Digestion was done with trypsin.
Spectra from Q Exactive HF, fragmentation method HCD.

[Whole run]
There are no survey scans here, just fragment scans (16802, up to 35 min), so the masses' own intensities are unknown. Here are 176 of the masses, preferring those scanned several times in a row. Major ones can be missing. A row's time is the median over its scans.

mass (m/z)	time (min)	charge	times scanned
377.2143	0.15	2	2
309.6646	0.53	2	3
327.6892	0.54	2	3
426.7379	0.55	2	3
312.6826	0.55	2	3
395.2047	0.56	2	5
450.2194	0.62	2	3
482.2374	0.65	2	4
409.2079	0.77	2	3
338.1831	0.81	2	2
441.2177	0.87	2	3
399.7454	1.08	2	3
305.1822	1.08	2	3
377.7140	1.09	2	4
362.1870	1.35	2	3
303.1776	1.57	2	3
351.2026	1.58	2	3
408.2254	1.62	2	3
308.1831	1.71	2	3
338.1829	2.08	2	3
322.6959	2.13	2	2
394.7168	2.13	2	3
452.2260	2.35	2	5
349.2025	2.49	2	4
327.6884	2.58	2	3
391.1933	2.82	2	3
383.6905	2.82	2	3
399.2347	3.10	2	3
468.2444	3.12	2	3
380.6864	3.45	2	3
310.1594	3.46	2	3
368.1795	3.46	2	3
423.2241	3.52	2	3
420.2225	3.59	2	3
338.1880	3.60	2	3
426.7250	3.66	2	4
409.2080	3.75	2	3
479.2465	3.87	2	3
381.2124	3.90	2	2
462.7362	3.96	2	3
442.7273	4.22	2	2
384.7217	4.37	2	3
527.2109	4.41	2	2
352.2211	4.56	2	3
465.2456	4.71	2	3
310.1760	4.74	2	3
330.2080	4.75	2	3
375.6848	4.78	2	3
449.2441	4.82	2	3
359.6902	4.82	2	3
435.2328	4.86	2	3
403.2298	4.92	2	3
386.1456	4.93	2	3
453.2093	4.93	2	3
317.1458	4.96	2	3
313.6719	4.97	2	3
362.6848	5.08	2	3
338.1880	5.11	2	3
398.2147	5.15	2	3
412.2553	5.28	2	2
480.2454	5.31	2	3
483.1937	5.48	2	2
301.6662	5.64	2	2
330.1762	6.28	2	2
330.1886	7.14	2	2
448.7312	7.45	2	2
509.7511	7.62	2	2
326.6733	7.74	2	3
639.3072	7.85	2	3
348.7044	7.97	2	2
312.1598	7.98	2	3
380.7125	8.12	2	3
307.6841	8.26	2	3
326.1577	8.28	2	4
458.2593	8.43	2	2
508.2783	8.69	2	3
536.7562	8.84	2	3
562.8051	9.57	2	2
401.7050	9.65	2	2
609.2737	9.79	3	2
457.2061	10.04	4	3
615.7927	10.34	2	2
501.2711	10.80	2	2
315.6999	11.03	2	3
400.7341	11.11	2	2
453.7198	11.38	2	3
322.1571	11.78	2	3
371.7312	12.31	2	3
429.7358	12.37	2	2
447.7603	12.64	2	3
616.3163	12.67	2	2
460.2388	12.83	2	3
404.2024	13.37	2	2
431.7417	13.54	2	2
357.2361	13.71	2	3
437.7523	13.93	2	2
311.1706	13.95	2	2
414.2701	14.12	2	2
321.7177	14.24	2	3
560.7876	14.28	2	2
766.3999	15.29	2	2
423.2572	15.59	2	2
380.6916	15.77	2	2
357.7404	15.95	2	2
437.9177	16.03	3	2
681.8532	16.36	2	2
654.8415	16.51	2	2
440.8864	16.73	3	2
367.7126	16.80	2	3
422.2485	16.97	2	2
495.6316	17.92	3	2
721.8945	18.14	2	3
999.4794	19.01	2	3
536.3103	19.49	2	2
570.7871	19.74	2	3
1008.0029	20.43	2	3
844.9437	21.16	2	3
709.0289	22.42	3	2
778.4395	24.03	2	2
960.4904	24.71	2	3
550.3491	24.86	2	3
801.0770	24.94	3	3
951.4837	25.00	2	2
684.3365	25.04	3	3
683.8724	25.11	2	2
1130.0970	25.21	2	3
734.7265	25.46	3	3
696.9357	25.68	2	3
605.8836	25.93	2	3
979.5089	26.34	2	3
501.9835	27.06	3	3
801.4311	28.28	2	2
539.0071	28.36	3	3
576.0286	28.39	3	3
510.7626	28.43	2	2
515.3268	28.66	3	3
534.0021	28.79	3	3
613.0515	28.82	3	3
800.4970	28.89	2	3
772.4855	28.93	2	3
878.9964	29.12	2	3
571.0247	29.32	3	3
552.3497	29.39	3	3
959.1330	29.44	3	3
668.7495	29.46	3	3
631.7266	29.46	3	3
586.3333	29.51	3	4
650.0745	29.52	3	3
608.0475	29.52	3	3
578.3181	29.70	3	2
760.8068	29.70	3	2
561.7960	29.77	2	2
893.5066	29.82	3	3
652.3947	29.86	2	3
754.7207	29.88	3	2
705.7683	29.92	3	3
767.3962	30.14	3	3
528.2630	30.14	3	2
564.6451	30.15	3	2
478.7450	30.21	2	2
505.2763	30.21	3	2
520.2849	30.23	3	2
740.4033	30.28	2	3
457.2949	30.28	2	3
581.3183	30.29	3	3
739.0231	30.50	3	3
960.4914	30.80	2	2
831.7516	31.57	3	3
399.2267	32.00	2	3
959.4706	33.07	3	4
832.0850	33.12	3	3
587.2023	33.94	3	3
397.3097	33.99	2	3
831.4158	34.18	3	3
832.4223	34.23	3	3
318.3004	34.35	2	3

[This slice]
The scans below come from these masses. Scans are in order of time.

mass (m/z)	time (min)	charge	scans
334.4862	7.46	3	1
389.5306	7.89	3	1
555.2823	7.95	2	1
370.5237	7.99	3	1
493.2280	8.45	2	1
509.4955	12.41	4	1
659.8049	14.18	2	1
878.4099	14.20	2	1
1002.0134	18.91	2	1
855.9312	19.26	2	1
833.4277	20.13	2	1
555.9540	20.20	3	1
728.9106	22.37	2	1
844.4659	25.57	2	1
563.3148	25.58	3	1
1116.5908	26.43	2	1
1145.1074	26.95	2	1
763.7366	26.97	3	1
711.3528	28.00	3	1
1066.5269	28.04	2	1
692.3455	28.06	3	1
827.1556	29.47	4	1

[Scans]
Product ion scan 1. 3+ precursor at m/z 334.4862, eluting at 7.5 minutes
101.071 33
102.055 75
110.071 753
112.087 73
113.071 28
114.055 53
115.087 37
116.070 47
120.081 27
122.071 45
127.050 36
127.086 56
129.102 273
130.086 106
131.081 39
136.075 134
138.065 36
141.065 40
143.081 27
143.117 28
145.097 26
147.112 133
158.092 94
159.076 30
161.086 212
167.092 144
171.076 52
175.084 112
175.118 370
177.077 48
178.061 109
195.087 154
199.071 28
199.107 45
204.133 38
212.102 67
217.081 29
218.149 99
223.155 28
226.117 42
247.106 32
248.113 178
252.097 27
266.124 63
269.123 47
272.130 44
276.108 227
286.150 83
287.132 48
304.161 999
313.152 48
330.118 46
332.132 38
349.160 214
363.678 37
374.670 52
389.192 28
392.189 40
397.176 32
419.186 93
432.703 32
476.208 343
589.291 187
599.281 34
Shortlist:
1. M(ox)AGHLGDER (0.99)
Fragment assignments: y_2 at 304.161; Imm-H at 110.071; y_1 at 175.118; y_4 at 476.208; b_4-CH4SO at 349.160; y_5 at 589.291; int. GH at 195.087; int. GH-CO at 167.092; y_1-NH3 at 158.092; y_3 at 419.186; y_2-H2O at 286.150; Imm-E at 102.055; Imm-R-NH3 at 112.087; b_3-CH4SO at 212.102; int. AGH at 266.124; y_2-NH3 at 287.132; prec-CH4SO^3+ at 313.152; y_7^2+ at 392.189; y_6^2+ at 363.678

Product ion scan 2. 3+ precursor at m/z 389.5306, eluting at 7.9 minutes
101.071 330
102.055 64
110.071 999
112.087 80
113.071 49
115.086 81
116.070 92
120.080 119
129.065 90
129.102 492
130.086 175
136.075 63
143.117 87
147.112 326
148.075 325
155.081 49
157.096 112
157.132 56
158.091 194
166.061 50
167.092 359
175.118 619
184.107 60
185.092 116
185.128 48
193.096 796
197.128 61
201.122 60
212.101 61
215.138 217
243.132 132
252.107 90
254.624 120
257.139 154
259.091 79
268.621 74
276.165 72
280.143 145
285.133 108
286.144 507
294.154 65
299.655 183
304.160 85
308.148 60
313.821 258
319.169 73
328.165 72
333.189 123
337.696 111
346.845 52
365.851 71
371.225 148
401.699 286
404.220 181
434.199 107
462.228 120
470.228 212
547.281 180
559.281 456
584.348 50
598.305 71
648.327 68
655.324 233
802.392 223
Shortlist:
1. AGVHFGH(cam)QTR (0.90)
Fragment assignments: Imm-H at 110.071; y_1 at 175.118; a_2 at 101.071; y_6^2+ at 401.699; y_7^3+ at 313.821; y_5 at 655.324; y_6 at 802.392; y_7^2+ at 470.228; y_1-NH3 at 158.091; y_4^2+ at 299.655; y_3 at 404.220; Imm-F at 120.080; b_2 at 129.065; Imm-R-NH3 at 112.087; y_2 at 276.165; y_5^2+ at 328.165; y_9^3+ at 365.851; y_4 at 598.305; int. GVH at 294.154; y_8^3+ at 346.845

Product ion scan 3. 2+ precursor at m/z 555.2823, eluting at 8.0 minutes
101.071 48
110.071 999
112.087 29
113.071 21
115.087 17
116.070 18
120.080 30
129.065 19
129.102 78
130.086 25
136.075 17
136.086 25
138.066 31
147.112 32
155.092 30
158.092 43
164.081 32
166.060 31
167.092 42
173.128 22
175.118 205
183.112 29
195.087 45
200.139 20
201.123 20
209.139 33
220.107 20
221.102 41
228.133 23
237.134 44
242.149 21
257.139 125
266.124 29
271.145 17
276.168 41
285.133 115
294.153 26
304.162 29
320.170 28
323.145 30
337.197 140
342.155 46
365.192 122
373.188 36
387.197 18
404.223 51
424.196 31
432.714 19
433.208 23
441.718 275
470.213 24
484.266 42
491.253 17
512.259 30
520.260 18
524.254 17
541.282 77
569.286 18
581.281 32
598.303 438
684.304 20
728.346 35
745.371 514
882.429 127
Against scan 2, the neutral mass is about 57.02 Da lighter. The peaks in common include scan 2's b_2, y_1, y_2 and y_3. Shifted by that mass, divided by the ion's charge: scan 2's y_4 to 541.282, y_5 to 598.303, y_6 to 745.371, y_6^2+ to 373.188, y_7^2+ to 441.718.
Shortlist:
1. AGVHFGHQTR (0.99)
Fragment assignments: Imm-H at 110.071; y_6 at 745.371; y_5 at 598.303; y_7^2+ at 441.718; y_1 at 175.118; a_4 at 337.197; y_7 at 882.429; int. HF-CO at 257.139; b_4 at 365.192; int. HF at 285.133; y_4 at 541.282; y_3 at 404.223; a_2 at 101.071; int. HFG at 342.155; int. GH at 195.087; int. VH at 237.134; y_1-NH3 at 158.092; a_5 at 484.266; int. GH-CO at 167.092; y_2 at 276.168; y_6^2+ at 373.188; y_6-NH3 at 728.346; int. VH-CO at 209.139; y_5-NH3 at 581.281; b_5 at 512.259; int. GHQ at 323.145; Imm-F at 120.080; Imm-R-NH3 at 112.087; int. HQ at 266.124; int. GVH at 294.153; int. FGHQ at 470.213; y_7-NH3^2+ at 433.208; b_3 at 228.133; a_3 at 200.139; b_2 at 129.065; y_7-H2O^2+ at 432.714; y_3-NH3 at 387.197; b_6 at 569.286; y_8^2+ at 491.253; y_4-NH3 at 524.254

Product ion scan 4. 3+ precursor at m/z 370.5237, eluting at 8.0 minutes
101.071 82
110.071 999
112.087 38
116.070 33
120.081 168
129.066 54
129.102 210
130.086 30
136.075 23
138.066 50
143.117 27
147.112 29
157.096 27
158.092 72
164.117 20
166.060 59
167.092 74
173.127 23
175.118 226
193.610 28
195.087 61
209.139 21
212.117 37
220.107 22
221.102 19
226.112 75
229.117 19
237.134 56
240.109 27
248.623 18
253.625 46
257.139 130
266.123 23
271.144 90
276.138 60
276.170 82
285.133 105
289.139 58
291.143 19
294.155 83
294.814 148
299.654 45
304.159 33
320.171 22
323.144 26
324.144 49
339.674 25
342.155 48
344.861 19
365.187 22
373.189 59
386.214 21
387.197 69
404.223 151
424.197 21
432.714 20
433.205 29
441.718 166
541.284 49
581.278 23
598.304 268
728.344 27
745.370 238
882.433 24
Same neutral mass as scan 3, in a different charge state and at about the same time. Shared peaks include scan 3's y_2, y_3, y_4, y_5, y_6, y_6^2+, y_7 and y_7^2+.
Shortlist:
1. AGVHFGHQTR (0.99)
Fragment assignments: Imm-H at 110.071; y_5 at 598.304; y_6 at 745.370; y_1 at 175.118; int. GV-CO at 129.102; Imm-F at 120.081; y_7^2+ at 441.718; y_3 at 404.223; y_7^3+ at 294.814; int. HF-CO at 257.139; int. HF at 285.133; y_4^2+ at 271.144; int. GVH at 294.155; y_2 at 276.170; a_2 at 101.071; int. GH-CO at 167.092; y_1-NH3 at 158.092; y_3-NH3 at 387.197; int. GH at 195.087; b_6-H2O^2+ at 276.138; y_6^2+ at 373.189; int. VH at 237.134; b_2 at 129.066; y_4 at 541.284; int. HFG at 342.155; y_5^2+ at 299.654; Imm-R-NH3 at 112.087; y_7-NH3^2+ at 433.205; y_3-H2O^2+ at 193.610; y_6-NH3 at 728.344; int. GV at 157.096; int. GHQ at 323.144; y_7 at 882.433; y_5-NH3 at 581.278; int. HQ at 266.123; b_4 at 365.187; int. VH-CO at 209.139; y_3-H2O at 386.214; y_7-H2O^2+ at 432.714; y_5-NH3^2+ at 291.143

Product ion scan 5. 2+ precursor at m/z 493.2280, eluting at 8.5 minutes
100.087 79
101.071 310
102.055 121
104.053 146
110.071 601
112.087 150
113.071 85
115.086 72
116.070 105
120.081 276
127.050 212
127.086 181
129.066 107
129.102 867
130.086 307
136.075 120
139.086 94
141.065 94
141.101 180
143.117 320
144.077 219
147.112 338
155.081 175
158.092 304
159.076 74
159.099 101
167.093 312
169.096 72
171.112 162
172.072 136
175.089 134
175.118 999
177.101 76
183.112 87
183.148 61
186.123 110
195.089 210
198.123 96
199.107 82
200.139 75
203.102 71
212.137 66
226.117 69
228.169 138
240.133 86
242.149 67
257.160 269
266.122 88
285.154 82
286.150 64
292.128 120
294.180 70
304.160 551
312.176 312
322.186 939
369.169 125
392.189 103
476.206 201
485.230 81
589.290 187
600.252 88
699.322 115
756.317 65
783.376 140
Relative to scan 1, the neutral mass is about 16.00 Da lighter. Shared peaks include that scan's y_1, y_2, y_4, y_5 and y_7^2+.
Shortlist:
1. MAGHLGDER (0.98)
Fragment assignments: y_1 at 175.118; Imm-H at 110.071; y_2 at 304.160; y_1-NH3 at 158.092; y_4 at 476.206; y_5 at 589.290; Imm-R-NH3 at 112.087; Imm-M at 104.053; y_7 at 783.376; a_2 at 175.089; Imm-E at 102.055; y_7^2+ at 392.189; int. AGH at 266.122; y_2-H2O at 286.150

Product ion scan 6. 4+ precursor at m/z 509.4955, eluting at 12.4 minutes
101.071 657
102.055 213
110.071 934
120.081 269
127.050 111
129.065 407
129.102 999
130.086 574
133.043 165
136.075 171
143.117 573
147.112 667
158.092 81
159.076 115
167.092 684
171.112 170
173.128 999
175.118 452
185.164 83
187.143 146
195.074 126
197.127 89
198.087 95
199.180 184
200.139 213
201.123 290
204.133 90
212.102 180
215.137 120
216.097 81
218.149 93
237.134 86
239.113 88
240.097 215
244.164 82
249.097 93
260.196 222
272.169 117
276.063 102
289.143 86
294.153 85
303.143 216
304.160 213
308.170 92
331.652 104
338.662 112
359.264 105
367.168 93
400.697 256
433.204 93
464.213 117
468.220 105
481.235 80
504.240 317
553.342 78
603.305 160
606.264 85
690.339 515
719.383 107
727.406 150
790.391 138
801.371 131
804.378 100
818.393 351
Shortlist:
1. QQTQHAVEGDC(cam)DIH(cam)VLK (0.35)
Fragment assignments: y_1-H2O at 129.102; Imm-H at 110.071; y_1 at 147.112; a_1 at 101.071; y_1-NH3 at 130.086; y_2 at 260.196; b_5-H2O^2+ at 303.143; b_2-NH3 at 240.097; Imm-E at 102.055; Imm-C(cam) at 133.043; b_6-H2O^2+ at 338.662; b_4-H2O at 468.220; y_3 at 359.264; int. HAV at 308.170; b_2-H2O at 239.113; b_5-NH3 at 606.264; b_9-H2O^2+ at 481.235; y_4 at 553.342

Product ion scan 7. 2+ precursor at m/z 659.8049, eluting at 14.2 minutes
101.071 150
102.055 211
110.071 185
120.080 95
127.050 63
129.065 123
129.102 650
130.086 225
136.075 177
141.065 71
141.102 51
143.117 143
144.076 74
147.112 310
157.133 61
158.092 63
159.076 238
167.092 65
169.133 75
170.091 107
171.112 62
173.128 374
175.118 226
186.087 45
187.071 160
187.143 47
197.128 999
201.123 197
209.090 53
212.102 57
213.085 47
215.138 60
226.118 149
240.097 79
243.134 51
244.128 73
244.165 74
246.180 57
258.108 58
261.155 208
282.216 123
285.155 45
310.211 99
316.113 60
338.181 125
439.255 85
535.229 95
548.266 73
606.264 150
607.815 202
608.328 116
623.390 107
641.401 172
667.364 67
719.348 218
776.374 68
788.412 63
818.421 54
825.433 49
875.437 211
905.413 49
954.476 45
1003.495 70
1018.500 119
Shortlist:
1. DAEQGVLAAC(cam)ER (0.99)
Fragment assignments: a_2 at 159.076; y_1 at 175.118; y_6 at 719.348; Imm-E at 102.055; y_8 at 875.437; b_2 at 187.071; y_5 at 606.264; Imm-Q at 101.071; y_4 at 535.229; y_9 at 1003.495; y_1-NH3 at 158.092; b_3 at 316.113; y_7 at 818.421

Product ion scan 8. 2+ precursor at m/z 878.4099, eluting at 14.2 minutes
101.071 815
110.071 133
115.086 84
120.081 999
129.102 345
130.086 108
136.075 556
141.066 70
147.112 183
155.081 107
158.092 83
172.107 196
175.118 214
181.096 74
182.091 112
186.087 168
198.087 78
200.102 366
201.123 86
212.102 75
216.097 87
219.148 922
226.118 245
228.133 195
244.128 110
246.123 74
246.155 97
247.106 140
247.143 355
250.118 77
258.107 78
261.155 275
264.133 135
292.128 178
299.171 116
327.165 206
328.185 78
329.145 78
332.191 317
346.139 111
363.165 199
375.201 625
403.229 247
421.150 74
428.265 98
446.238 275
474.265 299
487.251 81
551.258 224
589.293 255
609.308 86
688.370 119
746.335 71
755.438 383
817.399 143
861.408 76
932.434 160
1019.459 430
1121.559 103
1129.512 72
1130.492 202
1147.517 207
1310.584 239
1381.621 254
Shortlist:
1. FVQAYQSDEVDAAANK (0.99)
Fragment assignments: Imm-F at 120.081; a_2 at 219.148; Imm-Q at 101.071; b_3 at 375.201; Imm-Y at 136.075; y_10 at 1019.459; int. QA at 200.102; b_2 at 247.143; y_1-H2O at 129.102; y_3 at 332.191; y_5 at 474.265; y_2 at 261.155; b_4 at 446.238; y_6 at 589.293; y_13 at 1381.621; y_4 at 403.229; y_12 at 1310.584; y_11 at 1147.517; y_11-NH3 at 1130.492; int. QAY at 363.165; int. QA-CO at 172.107; int. VQ at 228.133; y_1 at 147.112; int. YQ at 292.128; int. AN at 186.087; y_9 at 932.434; y_8 at 817.399; int. YQ-CO at 264.133; int. VQA at 299.171; y_2-NH3 at 244.128; y_1-NH3 at 130.086; int. QS at 216.097; int. AN-CO at 158.092; int. DAA at 258.107; int. QS-H2O at 198.087; int. DAAA at 329.145; y_11-H2O at 1129.512; y_14-H2O^2+ at 746.335

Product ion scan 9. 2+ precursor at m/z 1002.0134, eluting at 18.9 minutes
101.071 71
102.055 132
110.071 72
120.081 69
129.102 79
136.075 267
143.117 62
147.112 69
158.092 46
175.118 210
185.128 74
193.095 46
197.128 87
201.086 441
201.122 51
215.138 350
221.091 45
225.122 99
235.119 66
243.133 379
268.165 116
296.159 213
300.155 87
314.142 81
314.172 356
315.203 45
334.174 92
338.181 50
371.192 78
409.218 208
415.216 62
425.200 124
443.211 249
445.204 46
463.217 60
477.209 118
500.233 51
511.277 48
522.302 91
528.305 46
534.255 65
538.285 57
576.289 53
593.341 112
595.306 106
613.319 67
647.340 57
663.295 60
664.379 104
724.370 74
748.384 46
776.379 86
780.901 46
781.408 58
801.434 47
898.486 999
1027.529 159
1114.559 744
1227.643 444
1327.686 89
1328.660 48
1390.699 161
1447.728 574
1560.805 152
Shortlist:
1. ELAELGYISEPHAAIAYR (0.99)
Fragment assignments: y_8 at 898.486; y_10 at 1114.559; y_13 at 1447.728; y_11 at 1227.643; int. AE at 201.086; b_2 at 243.133; b_3 at 314.172; a_2 at 215.138; Imm-Y at 136.075; b_4 at 443.211; b_3-H2O at 296.159; y_1 at 175.118; y_3 at 409.218; y_12 at 1390.699; y_9 at 1027.529; y_14 at 1560.805; a_1 at 102.055; b_4-H2O at 425.200; y_5 at 593.341; b_6-H2O at 595.306; y_6 at 664.379; b_2-H2O at 225.122; int. LGY at 334.174; y_4 at 522.302; int. ELG at 300.155; b_7 at 776.379; int. AELG at 371.192; y_13^2+ at 724.370; int. LA at 185.128; Imm-H at 110.071; b_6 at 613.319; int. PH at 235.119; a_4 at 415.216; int. ELGY at 463.217; y_14^2+ isotope at 781.408; b_5-H2O at 538.285; int. IS at 201.122; y_2 at 338.181; y_7 at 801.434; y_14^2+ at 780.901; a_7 at 748.384; int. GY-CO at 193.095; y_1-NH3 at 158.092; int. GY at 221.091

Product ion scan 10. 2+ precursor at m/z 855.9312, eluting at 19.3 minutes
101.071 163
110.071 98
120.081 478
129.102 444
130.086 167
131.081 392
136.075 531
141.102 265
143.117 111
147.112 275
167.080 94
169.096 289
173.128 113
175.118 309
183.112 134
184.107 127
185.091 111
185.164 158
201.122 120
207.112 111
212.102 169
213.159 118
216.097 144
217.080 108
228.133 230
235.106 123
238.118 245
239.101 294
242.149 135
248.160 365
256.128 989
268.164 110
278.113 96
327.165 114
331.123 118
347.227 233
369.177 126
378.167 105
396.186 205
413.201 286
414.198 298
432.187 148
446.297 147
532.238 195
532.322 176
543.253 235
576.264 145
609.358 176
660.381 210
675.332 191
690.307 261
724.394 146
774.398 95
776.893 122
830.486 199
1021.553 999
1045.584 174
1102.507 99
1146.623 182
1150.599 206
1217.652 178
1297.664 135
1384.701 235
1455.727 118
Shortlist:
1. SENYATSQGIGAPLFR (0.90)
Fragment assignments: Imm-Y at 136.075; Imm-F at 120.081; y_1 at 175.118; y_6 at 660.381; y_8 at 830.486; y_11 at 1146.623; y_12 at 1217.652; y_4 at 532.322; y_10 at 1045.584; Imm-Q at 101.071; b_3 at 331.123; b_2 at 217.080

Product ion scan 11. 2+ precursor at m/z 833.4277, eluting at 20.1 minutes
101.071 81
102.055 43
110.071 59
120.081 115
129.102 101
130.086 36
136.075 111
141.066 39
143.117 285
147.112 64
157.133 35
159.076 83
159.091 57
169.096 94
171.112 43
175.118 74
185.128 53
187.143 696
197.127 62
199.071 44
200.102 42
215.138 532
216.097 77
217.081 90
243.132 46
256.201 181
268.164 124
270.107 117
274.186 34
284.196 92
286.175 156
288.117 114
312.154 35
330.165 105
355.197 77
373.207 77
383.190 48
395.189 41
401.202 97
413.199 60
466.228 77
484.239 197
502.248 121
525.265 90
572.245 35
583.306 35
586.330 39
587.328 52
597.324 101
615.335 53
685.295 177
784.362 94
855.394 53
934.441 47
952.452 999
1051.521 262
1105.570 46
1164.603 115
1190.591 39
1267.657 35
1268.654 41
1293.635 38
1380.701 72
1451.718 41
Shortlist:
1. TLASEIVPAVC(cam)GSSFK (0.99)
Fragment assignments: y_9 at 952.452; a_2 at 187.143; b_2 at 215.138; int. AV-CO at 143.117; y_10 at 1051.521; b_5-H2O at 484.239; y_6 at 685.295; b_3 at 286.175; b_3-H2O at 268.164; b_5 at 502.248; int. ASE-H2O at 270.107; y_11 at 1164.603; Imm-F at 120.081; int. ASE at 288.117; int. SEI at 330.165; y_1-H2O at 129.102; b_6-H2O at 597.324; int. LASE at 401.202; int. PA at 169.096; y_7 at 784.362; int. SE at 217.081; y_5 at 525.265; int. AS at 159.076; b_4-H2O at 355.197; b_4 at 373.207; y_1 at 147.112; b_2-H2O at 197.127; b_6 at 615.335; y_8 at 855.394; int. LA at 185.128; y_9-H2O at 934.441; int. EI at 243.132; int. SE-H2O at 199.071; int. AV at 171.112; Imm-E at 102.055; y_14 at 1451.718; int. AS-H2O at 141.066; y_12 at 1293.635; y_1-NH3 at 130.086; int. PAVC(cam)GS at 572.245; int. LA-CO at 157.133; int. SEI-H2O at 312.154

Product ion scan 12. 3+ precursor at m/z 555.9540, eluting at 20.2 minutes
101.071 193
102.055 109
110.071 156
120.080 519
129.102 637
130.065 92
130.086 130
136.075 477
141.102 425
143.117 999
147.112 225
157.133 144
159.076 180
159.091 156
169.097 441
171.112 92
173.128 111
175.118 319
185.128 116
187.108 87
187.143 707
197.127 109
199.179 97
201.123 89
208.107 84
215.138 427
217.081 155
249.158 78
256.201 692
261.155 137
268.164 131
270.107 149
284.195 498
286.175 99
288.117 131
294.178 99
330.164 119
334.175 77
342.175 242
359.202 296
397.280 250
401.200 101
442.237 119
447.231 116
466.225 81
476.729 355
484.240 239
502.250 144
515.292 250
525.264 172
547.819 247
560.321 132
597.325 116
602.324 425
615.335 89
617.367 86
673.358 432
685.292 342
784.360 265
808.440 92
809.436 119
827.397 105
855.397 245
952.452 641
Same neutral mass as scan 11, at another charge and at about the same time. Shared peaks include that scan's b_5, b_6, y_1, y_5, y_6, y_7, y_8 and y_9.
Shortlist:
1. TLASEIVPAVC(cam)GSSFK (0.99)
Fragment assignments: a_2 at 187.143; y_9 at 952.452; y_1-H2O at 129.102; Imm-F at 120.080; b_2 at 215.138; y_9^2+ at 476.729; y_6 at 685.292; y_7 at 784.360; y_8 at 855.397; b_5-H2O at 484.240; y_1 at 147.112; y_5 at 525.264; int. ASE-H2O at 270.107; b_5 at 502.250; b_3-H2O at 268.164; int. ASE at 288.117; y_1-NH3 at 130.086; int. SEI at 330.164; b_6-H2O at 597.325; Imm-E at 102.055; b_2-H2O at 197.127; int. LASE at 401.200; y_2 at 294.178; b_3 at 286.175; b_6 at 615.335

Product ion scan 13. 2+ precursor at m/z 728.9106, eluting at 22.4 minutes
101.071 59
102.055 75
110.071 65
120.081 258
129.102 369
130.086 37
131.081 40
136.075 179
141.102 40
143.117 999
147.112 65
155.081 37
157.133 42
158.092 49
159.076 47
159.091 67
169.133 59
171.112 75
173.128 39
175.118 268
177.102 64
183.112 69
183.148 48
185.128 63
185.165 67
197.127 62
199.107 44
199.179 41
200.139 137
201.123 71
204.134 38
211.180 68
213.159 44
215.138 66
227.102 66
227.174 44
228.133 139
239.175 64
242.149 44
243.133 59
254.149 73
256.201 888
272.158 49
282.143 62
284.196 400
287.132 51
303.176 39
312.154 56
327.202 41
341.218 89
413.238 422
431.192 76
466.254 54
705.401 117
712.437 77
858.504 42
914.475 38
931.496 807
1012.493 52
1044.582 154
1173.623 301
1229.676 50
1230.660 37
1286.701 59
Shortlist:
1. (cam)-LLELPEGFVVQR (0.85)
Fragment assignments: a_1 at 143.117; a_2 at 256.201; y_8 at 931.496; b_3 at 413.238; b_2 at 284.196; y_10 at 1173.623; y_1 at 175.118; Imm-F at 120.081; y_9 at 1044.582; int. VQ at 228.133; int. VQ-CO at 200.139; y_6 at 705.401; int. PEGF at 431.192; b_1 at 171.112; Imm-E at 102.055; int. LE-CO at 215.138; int. PE at 227.102; y_11 at 1286.701; Imm-Q at 101.071; int. LE at 243.133; y_8^2+ at 466.254; y_1-NH3 at 158.092; int. PE-CO at 199.107; int. VVQ at 327.202; y_2 at 303.176; y_8-NH3 at 914.475

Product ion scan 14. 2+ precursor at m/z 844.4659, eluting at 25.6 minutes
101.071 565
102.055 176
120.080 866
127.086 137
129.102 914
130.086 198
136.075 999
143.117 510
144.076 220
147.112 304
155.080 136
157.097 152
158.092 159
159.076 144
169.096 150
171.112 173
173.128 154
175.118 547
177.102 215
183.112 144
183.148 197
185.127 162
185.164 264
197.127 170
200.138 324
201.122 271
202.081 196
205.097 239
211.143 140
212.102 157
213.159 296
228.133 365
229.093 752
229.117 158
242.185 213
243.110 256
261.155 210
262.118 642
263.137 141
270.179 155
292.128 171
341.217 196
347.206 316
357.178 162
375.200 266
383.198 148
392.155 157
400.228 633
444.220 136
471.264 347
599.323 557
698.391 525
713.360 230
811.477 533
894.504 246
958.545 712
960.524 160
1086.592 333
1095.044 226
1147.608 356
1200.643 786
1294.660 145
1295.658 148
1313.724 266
Shortlist:
1. GFGLLNQFLVQAPGAR (0.99)
Fragment assignments: Imm-F at 120.080; y_11 at 1200.643; y_9 at 958.545; b_3 at 262.118; y_4 at 400.228; Imm-Q at 101.071; y_6 at 599.323; y_1 at 175.118; y_8 at 811.477; y_7 at 698.391; int. GL-CO at 143.117; int. LN at 228.133; y_5 at 471.264; y_10 at 1086.592; int. LN-CO at 200.138; a_4 at 347.206; int. LV at 213.159; y_12 at 1313.724; b_4 at 375.200; int. LV-CO at 185.164; int. NQ at 243.110; b_2 at 205.097; b_7-NH3 at 713.360; a_2 at 177.102; int. LLN at 341.217; int. GL at 171.112; y_1-NH3 at 158.092; int. AP at 169.096; y_4-NH3 at 383.198; int. PG-CO at 127.086; int. PG at 155.080

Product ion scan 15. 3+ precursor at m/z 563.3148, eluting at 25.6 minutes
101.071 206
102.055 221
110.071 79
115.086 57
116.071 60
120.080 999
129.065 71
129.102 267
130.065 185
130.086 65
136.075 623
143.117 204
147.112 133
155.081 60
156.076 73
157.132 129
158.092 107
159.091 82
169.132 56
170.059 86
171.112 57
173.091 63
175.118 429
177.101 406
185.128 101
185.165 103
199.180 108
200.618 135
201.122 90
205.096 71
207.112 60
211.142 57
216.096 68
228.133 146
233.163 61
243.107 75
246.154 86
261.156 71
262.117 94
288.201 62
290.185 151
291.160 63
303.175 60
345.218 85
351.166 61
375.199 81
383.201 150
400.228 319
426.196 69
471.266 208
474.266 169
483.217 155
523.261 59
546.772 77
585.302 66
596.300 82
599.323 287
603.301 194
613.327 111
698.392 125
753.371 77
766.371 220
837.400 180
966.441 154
Same neutral mass as scan 14, in a different charge state and at about the same time. Recurring here: that scan's b_2, b_3, b_4, y_1, y_4, y_5, y_6 and y_7.
Shortlist:
1. GFGLLNQFLVQAPGAR (0.99)
Fragment assignments: Imm-F at 120.080; y_1 at 175.118; a_2 at 177.101; y_4 at 400.228; y_6 at 599.323; y_5 at 471.266; Imm-Q at 101.071; y_4-NH3 at 383.201; y_4^2+ at 200.618; y_7 at 698.392; y_1-NH3 at 158.092; b_3 at 262.117; y_2 at 246.154; b_4 at 375.199; b_2 at 205.096; b_6-NH3 at 585.302; y_3 at 303.175

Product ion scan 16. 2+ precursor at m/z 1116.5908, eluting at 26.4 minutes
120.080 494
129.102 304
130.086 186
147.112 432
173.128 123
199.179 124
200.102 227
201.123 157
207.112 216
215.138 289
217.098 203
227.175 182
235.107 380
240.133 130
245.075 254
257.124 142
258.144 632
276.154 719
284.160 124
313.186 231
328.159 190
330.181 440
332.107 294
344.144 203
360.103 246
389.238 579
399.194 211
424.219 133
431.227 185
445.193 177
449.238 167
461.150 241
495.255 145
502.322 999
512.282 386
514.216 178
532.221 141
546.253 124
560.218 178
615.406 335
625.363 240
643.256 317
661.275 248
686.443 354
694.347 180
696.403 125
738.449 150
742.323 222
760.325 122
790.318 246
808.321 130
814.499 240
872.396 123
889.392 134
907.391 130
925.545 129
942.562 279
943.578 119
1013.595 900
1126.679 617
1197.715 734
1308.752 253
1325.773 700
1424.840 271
Shortlist:
1. FSLTDDEVQALAQQAILIEK (0.99)
Fragment assignments: y_4 at 502.322; y_9 at 1013.595; y_11 at 1197.715; y_2 at 276.154; y_12 at 1325.773; y_2-H2O at 258.144; y_10 at 1126.679; y_3 at 389.238; Imm-F at 120.080; b_3-H2O at 330.181; y_1 at 147.112; b_2 at 235.107; y_6 at 686.443; y_5 at 615.406; y_1-H2O at 129.102; int. TDD at 332.107; int. LT at 215.138; y_8 at 942.562; y_13 at 1424.840; int. DE at 245.075; y_12-NH3 at 1308.752; b_6-H2O at 661.275; int. DDE at 360.103; b_7-H2O at 790.318; int. TDDE at 461.150; y_7 at 814.499; int. QAL at 313.186; int. QA at 200.102; a_2 at 207.112; int. AQQA at 399.194; int. DEV at 344.144; b_2-H2O at 217.098; int. AQQ at 328.159; y_1-NH3 at 130.086; b_4-H2O at 431.227; int. IL at 227.175; int. LTDD at 445.193; b_4 at 449.238; int. SL at 201.123; int. QQ at 257.124; b_8-H2O at 889.392; int. IL-CO at 199.179; b_5-H2O at 546.253; int. SL-CO at 173.128

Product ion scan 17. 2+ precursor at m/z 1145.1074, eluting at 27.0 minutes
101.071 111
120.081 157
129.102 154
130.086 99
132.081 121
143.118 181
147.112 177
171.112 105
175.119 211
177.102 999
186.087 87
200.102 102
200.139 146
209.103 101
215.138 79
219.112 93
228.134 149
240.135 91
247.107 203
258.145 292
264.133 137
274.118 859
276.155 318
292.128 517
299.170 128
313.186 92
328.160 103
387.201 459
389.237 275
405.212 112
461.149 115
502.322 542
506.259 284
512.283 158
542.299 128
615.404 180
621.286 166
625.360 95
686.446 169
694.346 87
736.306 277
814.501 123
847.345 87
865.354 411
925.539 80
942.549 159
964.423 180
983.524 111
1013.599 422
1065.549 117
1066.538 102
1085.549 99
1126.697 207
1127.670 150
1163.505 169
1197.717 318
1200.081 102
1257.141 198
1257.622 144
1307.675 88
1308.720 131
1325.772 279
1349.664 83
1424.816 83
Shortlist:
1. (cam)-FSLTDDEVQALAQQAILIEK (0.40)
Fragment assignments: a_1 at 177.102; b_2-H2O at 274.118; y_4 at 502.322; b_2 at 292.128; b_3-H2O at 387.201; y_9 at 1013.599; b_7 at 865.354; y_2 at 276.155; y_11 at 1197.717; y_2-H2O at 258.145; b_4 at 506.259; y_12 at 1325.772; b_6 at 736.306; y_3 at 389.237; b_8 at 964.423; y_5 at 615.404; y_1 at 147.112; y_6 at 686.446; b_5 at 621.286; Imm-F at 120.081; y_1-H2O at 129.102; int. VQ at 228.134; int. VQ-CO at 200.139; a_2 at 264.133; int. VQA at 299.170; y_7 at 814.501; int. TDDE at 461.149; b_3 at 405.212; Imm-Q at 101.071; int. AQQ at 328.160; int. QA at 200.102; y_1-NH3 at 130.086; int. QAL at 313.186; b_7-H2O at 847.345; y_8-NH3 at 925.539; int. LT at 215.138

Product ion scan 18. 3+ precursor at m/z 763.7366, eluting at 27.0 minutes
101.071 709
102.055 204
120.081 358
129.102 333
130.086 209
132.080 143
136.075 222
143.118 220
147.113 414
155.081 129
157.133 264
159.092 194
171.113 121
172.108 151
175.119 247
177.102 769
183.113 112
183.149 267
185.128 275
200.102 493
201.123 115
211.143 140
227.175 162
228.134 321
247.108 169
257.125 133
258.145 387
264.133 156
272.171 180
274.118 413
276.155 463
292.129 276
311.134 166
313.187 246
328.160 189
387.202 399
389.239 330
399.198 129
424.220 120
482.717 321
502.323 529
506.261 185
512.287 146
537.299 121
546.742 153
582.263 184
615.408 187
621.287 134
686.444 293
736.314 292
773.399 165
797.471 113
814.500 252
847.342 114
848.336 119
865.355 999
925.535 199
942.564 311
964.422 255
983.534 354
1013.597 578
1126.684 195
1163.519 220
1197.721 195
Compared with scan 16, the neutral mass is about 57.02 Da heavier. The peaks in common include that scan's y_4, y_5, y_6, y_7, y_8, y_9, y_10 and y_11. Moved by the same mass: scan 16's b_2 to 292.129, b_4 to 506.261.
Shortlist:
1. (cam)-FSLTDDEVQALAQQAILIEK (0.65)
Fragment assignments: b_7 at 865.355; a_1 at 177.102; Imm-Q at 101.071; y_9 at 1013.597; y_4 at 502.323; int. QA at 200.102; y_2 at 276.155; y_1 at 147.113; b_2-H2O at 274.118; b_3-H2O at 387.202; y_2-H2O at 258.145; Imm-F at 120.081; y_1-H2O at 129.102; y_3 at 389.239; int. VQ at 228.134; y_8 at 942.564; y_6 at 686.444; b_6 at 736.314; b_2 at 292.129; int. AL at 185.128; int. AL-CO at 157.133; b_8 at 964.422; y_7 at 814.500; int. QAL at 313.187; b_10 at 1163.519; y_1-NH3 at 130.086; Imm-E at 102.055; y_8-NH3 at 925.535; y_10 at 1126.684; y_11 at 1197.721; int. AQQ at 328.160; y_5 at 615.408; b_4 at 506.261; int. IL at 227.175; a_2 at 264.133; int. QA-CO at 172.108; b_5 at 621.287; int. QQ at 257.125; int. AQQA at 399.198; int. SL at 201.123; b_7-H2O at 847.342; y_7-NH3 at 797.471; int. SL-H2O at 183.113

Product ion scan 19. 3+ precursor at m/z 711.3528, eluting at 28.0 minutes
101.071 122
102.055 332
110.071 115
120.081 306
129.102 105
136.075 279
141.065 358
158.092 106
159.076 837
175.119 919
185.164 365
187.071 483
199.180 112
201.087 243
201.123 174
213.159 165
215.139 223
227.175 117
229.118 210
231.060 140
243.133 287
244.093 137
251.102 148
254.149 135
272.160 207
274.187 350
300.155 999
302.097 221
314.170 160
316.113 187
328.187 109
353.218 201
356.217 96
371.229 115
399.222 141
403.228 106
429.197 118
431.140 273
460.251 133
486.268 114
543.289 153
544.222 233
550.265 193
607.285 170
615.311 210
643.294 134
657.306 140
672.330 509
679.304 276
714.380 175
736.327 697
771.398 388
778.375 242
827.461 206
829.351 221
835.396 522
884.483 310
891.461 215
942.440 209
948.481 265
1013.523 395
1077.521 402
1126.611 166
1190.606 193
Shortlist:
1. ADLVDDAELLELVEM(ox)E(cam)VR (0.40)
2. ADLVDDAELLELVE(cam)M(ox)EVR (0.35)
Fragment assignments under the best match: b_3 at 300.155; y_1 at 175.119; a_2 at 159.076; y_5 at 736.327; y_6 at 835.396; y_5-CH4SO at 672.330; b_2 at 187.071; y_8 at 1077.521; y_8-CH4SO at 1013.523; y_6-CH4SO at 771.398; int. LV-CO at 185.164; y_2 at 274.187; Imm-E at 102.055; y_7-CH4SO at 884.483; int. EL at 243.133; int. DDAE at 431.140; y_7 at 948.481; int. AE at 201.087; int. EL-CO at 215.139; int. DDA at 302.097; b_8 at 829.351; int. DL at 229.118; b_9 at 942.440; a_3 at 272.160; y_9 at 1190.606; int. DAE at 316.113; int. DL-CO at 201.123; y_4 at 607.285; y_9-CH4SO at 1126.611; int. LV at 213.159; int. AEL at 314.170; y_4-CH4SO at 543.289; b_4 at 399.222; int. DD at 231.060; y_3 at 460.251; int. DAEL at 429.197; int. LL at 227.175; a_4 at 371.229; int. LL-CO at 199.180; int. DLV at 328.187; y_1-NH3 at 158.092; int. ELL at 356.217

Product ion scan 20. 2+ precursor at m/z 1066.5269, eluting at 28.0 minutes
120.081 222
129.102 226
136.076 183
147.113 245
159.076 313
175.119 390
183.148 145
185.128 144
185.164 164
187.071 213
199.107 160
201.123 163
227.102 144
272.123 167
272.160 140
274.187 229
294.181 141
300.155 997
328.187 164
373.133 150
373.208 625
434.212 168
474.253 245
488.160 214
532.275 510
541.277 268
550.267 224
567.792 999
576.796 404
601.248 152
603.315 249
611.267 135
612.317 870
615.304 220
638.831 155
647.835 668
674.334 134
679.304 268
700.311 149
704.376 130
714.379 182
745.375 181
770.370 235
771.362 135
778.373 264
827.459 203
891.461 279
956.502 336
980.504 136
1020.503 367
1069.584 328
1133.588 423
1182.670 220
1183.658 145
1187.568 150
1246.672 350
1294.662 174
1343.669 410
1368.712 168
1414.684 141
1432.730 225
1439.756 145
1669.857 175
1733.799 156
Shortlist:
1. ADLVDDAE(cam)LLELVEM(ox)EVR (0.90)
Fragment assignments: b_3 at 300.155; y_9 at 1133.588; y_1 at 175.119; y_8 at 1020.503; y_10 at 1246.672; y_8-CH4SO at 956.502; y_9-CH4SO at 1069.584; a_2 at 159.076; y_7 at 891.461; y_5 at 679.304; y_6 at 778.373; y_2 at 274.187; y_11 at 1432.730; y_4 at 550.267; y_10-CH4SO at 1182.670; y_5-CH4SO at 615.304; int. DDAE(cam) at 488.160; b_2 at 187.071; y_7-CH4SO at 827.459; y_6-CH4SO at 714.379; int. DLV at 328.187; y_14 at 1733.799; int. DAE(cam) at 373.133; b_7 at 700.311; a_3 at 272.160; b_6-H2O at 611.267

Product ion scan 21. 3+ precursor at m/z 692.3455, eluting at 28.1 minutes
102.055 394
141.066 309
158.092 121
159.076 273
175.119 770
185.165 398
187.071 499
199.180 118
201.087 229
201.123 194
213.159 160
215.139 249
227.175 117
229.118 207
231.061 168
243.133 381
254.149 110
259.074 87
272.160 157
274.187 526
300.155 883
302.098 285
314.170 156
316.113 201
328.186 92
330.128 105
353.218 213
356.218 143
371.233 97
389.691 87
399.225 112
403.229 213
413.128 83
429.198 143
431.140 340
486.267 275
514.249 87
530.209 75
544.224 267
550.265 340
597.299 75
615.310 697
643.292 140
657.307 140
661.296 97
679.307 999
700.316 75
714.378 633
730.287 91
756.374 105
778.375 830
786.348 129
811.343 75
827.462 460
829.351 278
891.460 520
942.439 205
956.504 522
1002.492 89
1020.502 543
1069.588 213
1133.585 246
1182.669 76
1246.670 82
Relative to scan 20, this peptide measures about 57.02 Da lighter. Recurring here: that scan's y_2, y_4, y_5, y_6, y_7, y_8, y_9 and y_10.
Shortlist:
1. ADLVDDAELLELVEM(ox)EVR (0.99)
Fragment assignments: y_5 at 679.307; b_3 at 300.155; y_6 at 778.375; y_1 at 175.119; y_5-CH4SO at 615.310; y_6-CH4SO at 714.378; y_8 at 1020.502; y_2 at 274.187; y_8-CH4SO at 956.504; y_7 at 891.460; b_2 at 187.071; y_7-CH4SO at 827.462; int. LV-CO at 185.165; Imm-E at 102.055; int. EL at 243.133; int. DDAE at 431.140; y_4 at 550.265; int. DDA at 302.098; b_8 at 829.351; y_4-CH4SO at 486.267; a_2 at 159.076; int. EL-CO at 215.139; y_9 at 1133.585; int. AE at 201.087; y_9-CH4SO at 1069.588; y_3 at 403.229; int. DL at 229.118; b_9 at 942.439; int. DAE at 316.113; int. DL-CO at 201.123; int. DD at 231.061; int. LV at 213.159; a_3 at 272.160; int. AEL at 314.170; int. DAEL at 429.198; int. ELL at 356.218; y_1-NH3 at 158.092; int. LL-CO at 199.180; int. LL at 227.175; b_4 at 399.225; int. VDD at 330.128; y_5-H2O at 661.296; int. DLV at 328.186; y_17^2+ at 1002.492; y_6^2+ at 389.691; b_5 at 514.249; y_10 at 1246.670; y_10-CH4SO at 1182.669; b_7 at 700.316; b_8-H2O at 811.343

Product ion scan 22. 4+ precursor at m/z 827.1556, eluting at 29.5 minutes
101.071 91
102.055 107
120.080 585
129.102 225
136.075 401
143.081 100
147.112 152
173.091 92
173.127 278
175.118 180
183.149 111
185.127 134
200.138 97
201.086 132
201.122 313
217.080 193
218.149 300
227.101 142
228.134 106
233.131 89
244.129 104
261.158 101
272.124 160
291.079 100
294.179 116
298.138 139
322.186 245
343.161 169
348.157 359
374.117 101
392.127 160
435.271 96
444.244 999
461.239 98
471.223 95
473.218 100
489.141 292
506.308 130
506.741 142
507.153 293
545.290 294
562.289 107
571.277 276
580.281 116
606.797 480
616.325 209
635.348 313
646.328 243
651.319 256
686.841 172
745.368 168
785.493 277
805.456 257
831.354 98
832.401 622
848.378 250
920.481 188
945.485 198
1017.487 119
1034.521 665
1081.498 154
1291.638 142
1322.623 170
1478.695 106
Shortlist:
1. TVM(ox)ITGDNPLTAAAIAAEAGVDDFLSEATPEAK (0.90)
Fragment assignments: y_4 at 444.244; y_8 at 832.401; Imm-F at 120.080; b_3 at 348.157; b_2 at 201.122; y_2 at 218.149; y_5 at 545.290; a_2 at 173.127; b_8 at 848.378; y_1-H2O at 129.102; y_6 at 616.325; y_9 at 945.485; int. AAEA at 343.161; y_7 at 745.368; int. AAE at 272.124; y_1 at 147.112; int. PEA at 298.138; b_5 at 562.289; Imm-E at 102.055; y_14 at 1478.695; int. AGV at 228.134; int. TAA at 244.129; b_8-NH3 at 831.354; b_4 at 461.239; y_2-H2O at 200.138

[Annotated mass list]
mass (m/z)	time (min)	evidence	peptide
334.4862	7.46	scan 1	M(ox)AGHLGDER
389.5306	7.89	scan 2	AGVHFGH(cam)QTR
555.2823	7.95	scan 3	AGVHFGHQTR
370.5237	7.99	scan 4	AGVHFGHQTR
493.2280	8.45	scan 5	MAGHLGDER
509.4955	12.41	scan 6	QQTQHAVEGDC(cam)DIH(cam)VLK (only a guess)
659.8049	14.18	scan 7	DAEQGVLAAC(cam)ER
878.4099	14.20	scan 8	FVQAYQSDEVDAAANK
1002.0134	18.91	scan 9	ELAELGYISEPHAAIAYR
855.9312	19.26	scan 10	SENYATSQGIGAPLFR
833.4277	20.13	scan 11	TLASEIVPAVC(cam)GSSFK
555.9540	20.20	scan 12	TLASEIVPAVC(cam)GSSFK
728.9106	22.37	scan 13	(cam)-LLELPEGFVVQR
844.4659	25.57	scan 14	GFGLLNQFLVQAPGAR
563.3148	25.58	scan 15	GFGLLNQFLVQAPGAR
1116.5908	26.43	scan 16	FSLTDDEVQALAQQAILIEK
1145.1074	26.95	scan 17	(cam)-FSLTDDEVQALAQQAILIEK (only a guess)
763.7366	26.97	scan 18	(cam)-FSLTDDEVQALAQQAILIEK (uncertain)
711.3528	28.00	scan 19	ADLVDDAELLELVEM(ox)E(cam)VR (only a guess)
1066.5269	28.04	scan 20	ADLVDDAE(cam)LLELVEM(ox)EVR
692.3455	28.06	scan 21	ADLVDDAELLELVEM(ox)EVR
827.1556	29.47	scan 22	TVM(ox)ITGDNPLTAAAIAAEAGVDDFLSEATPEAK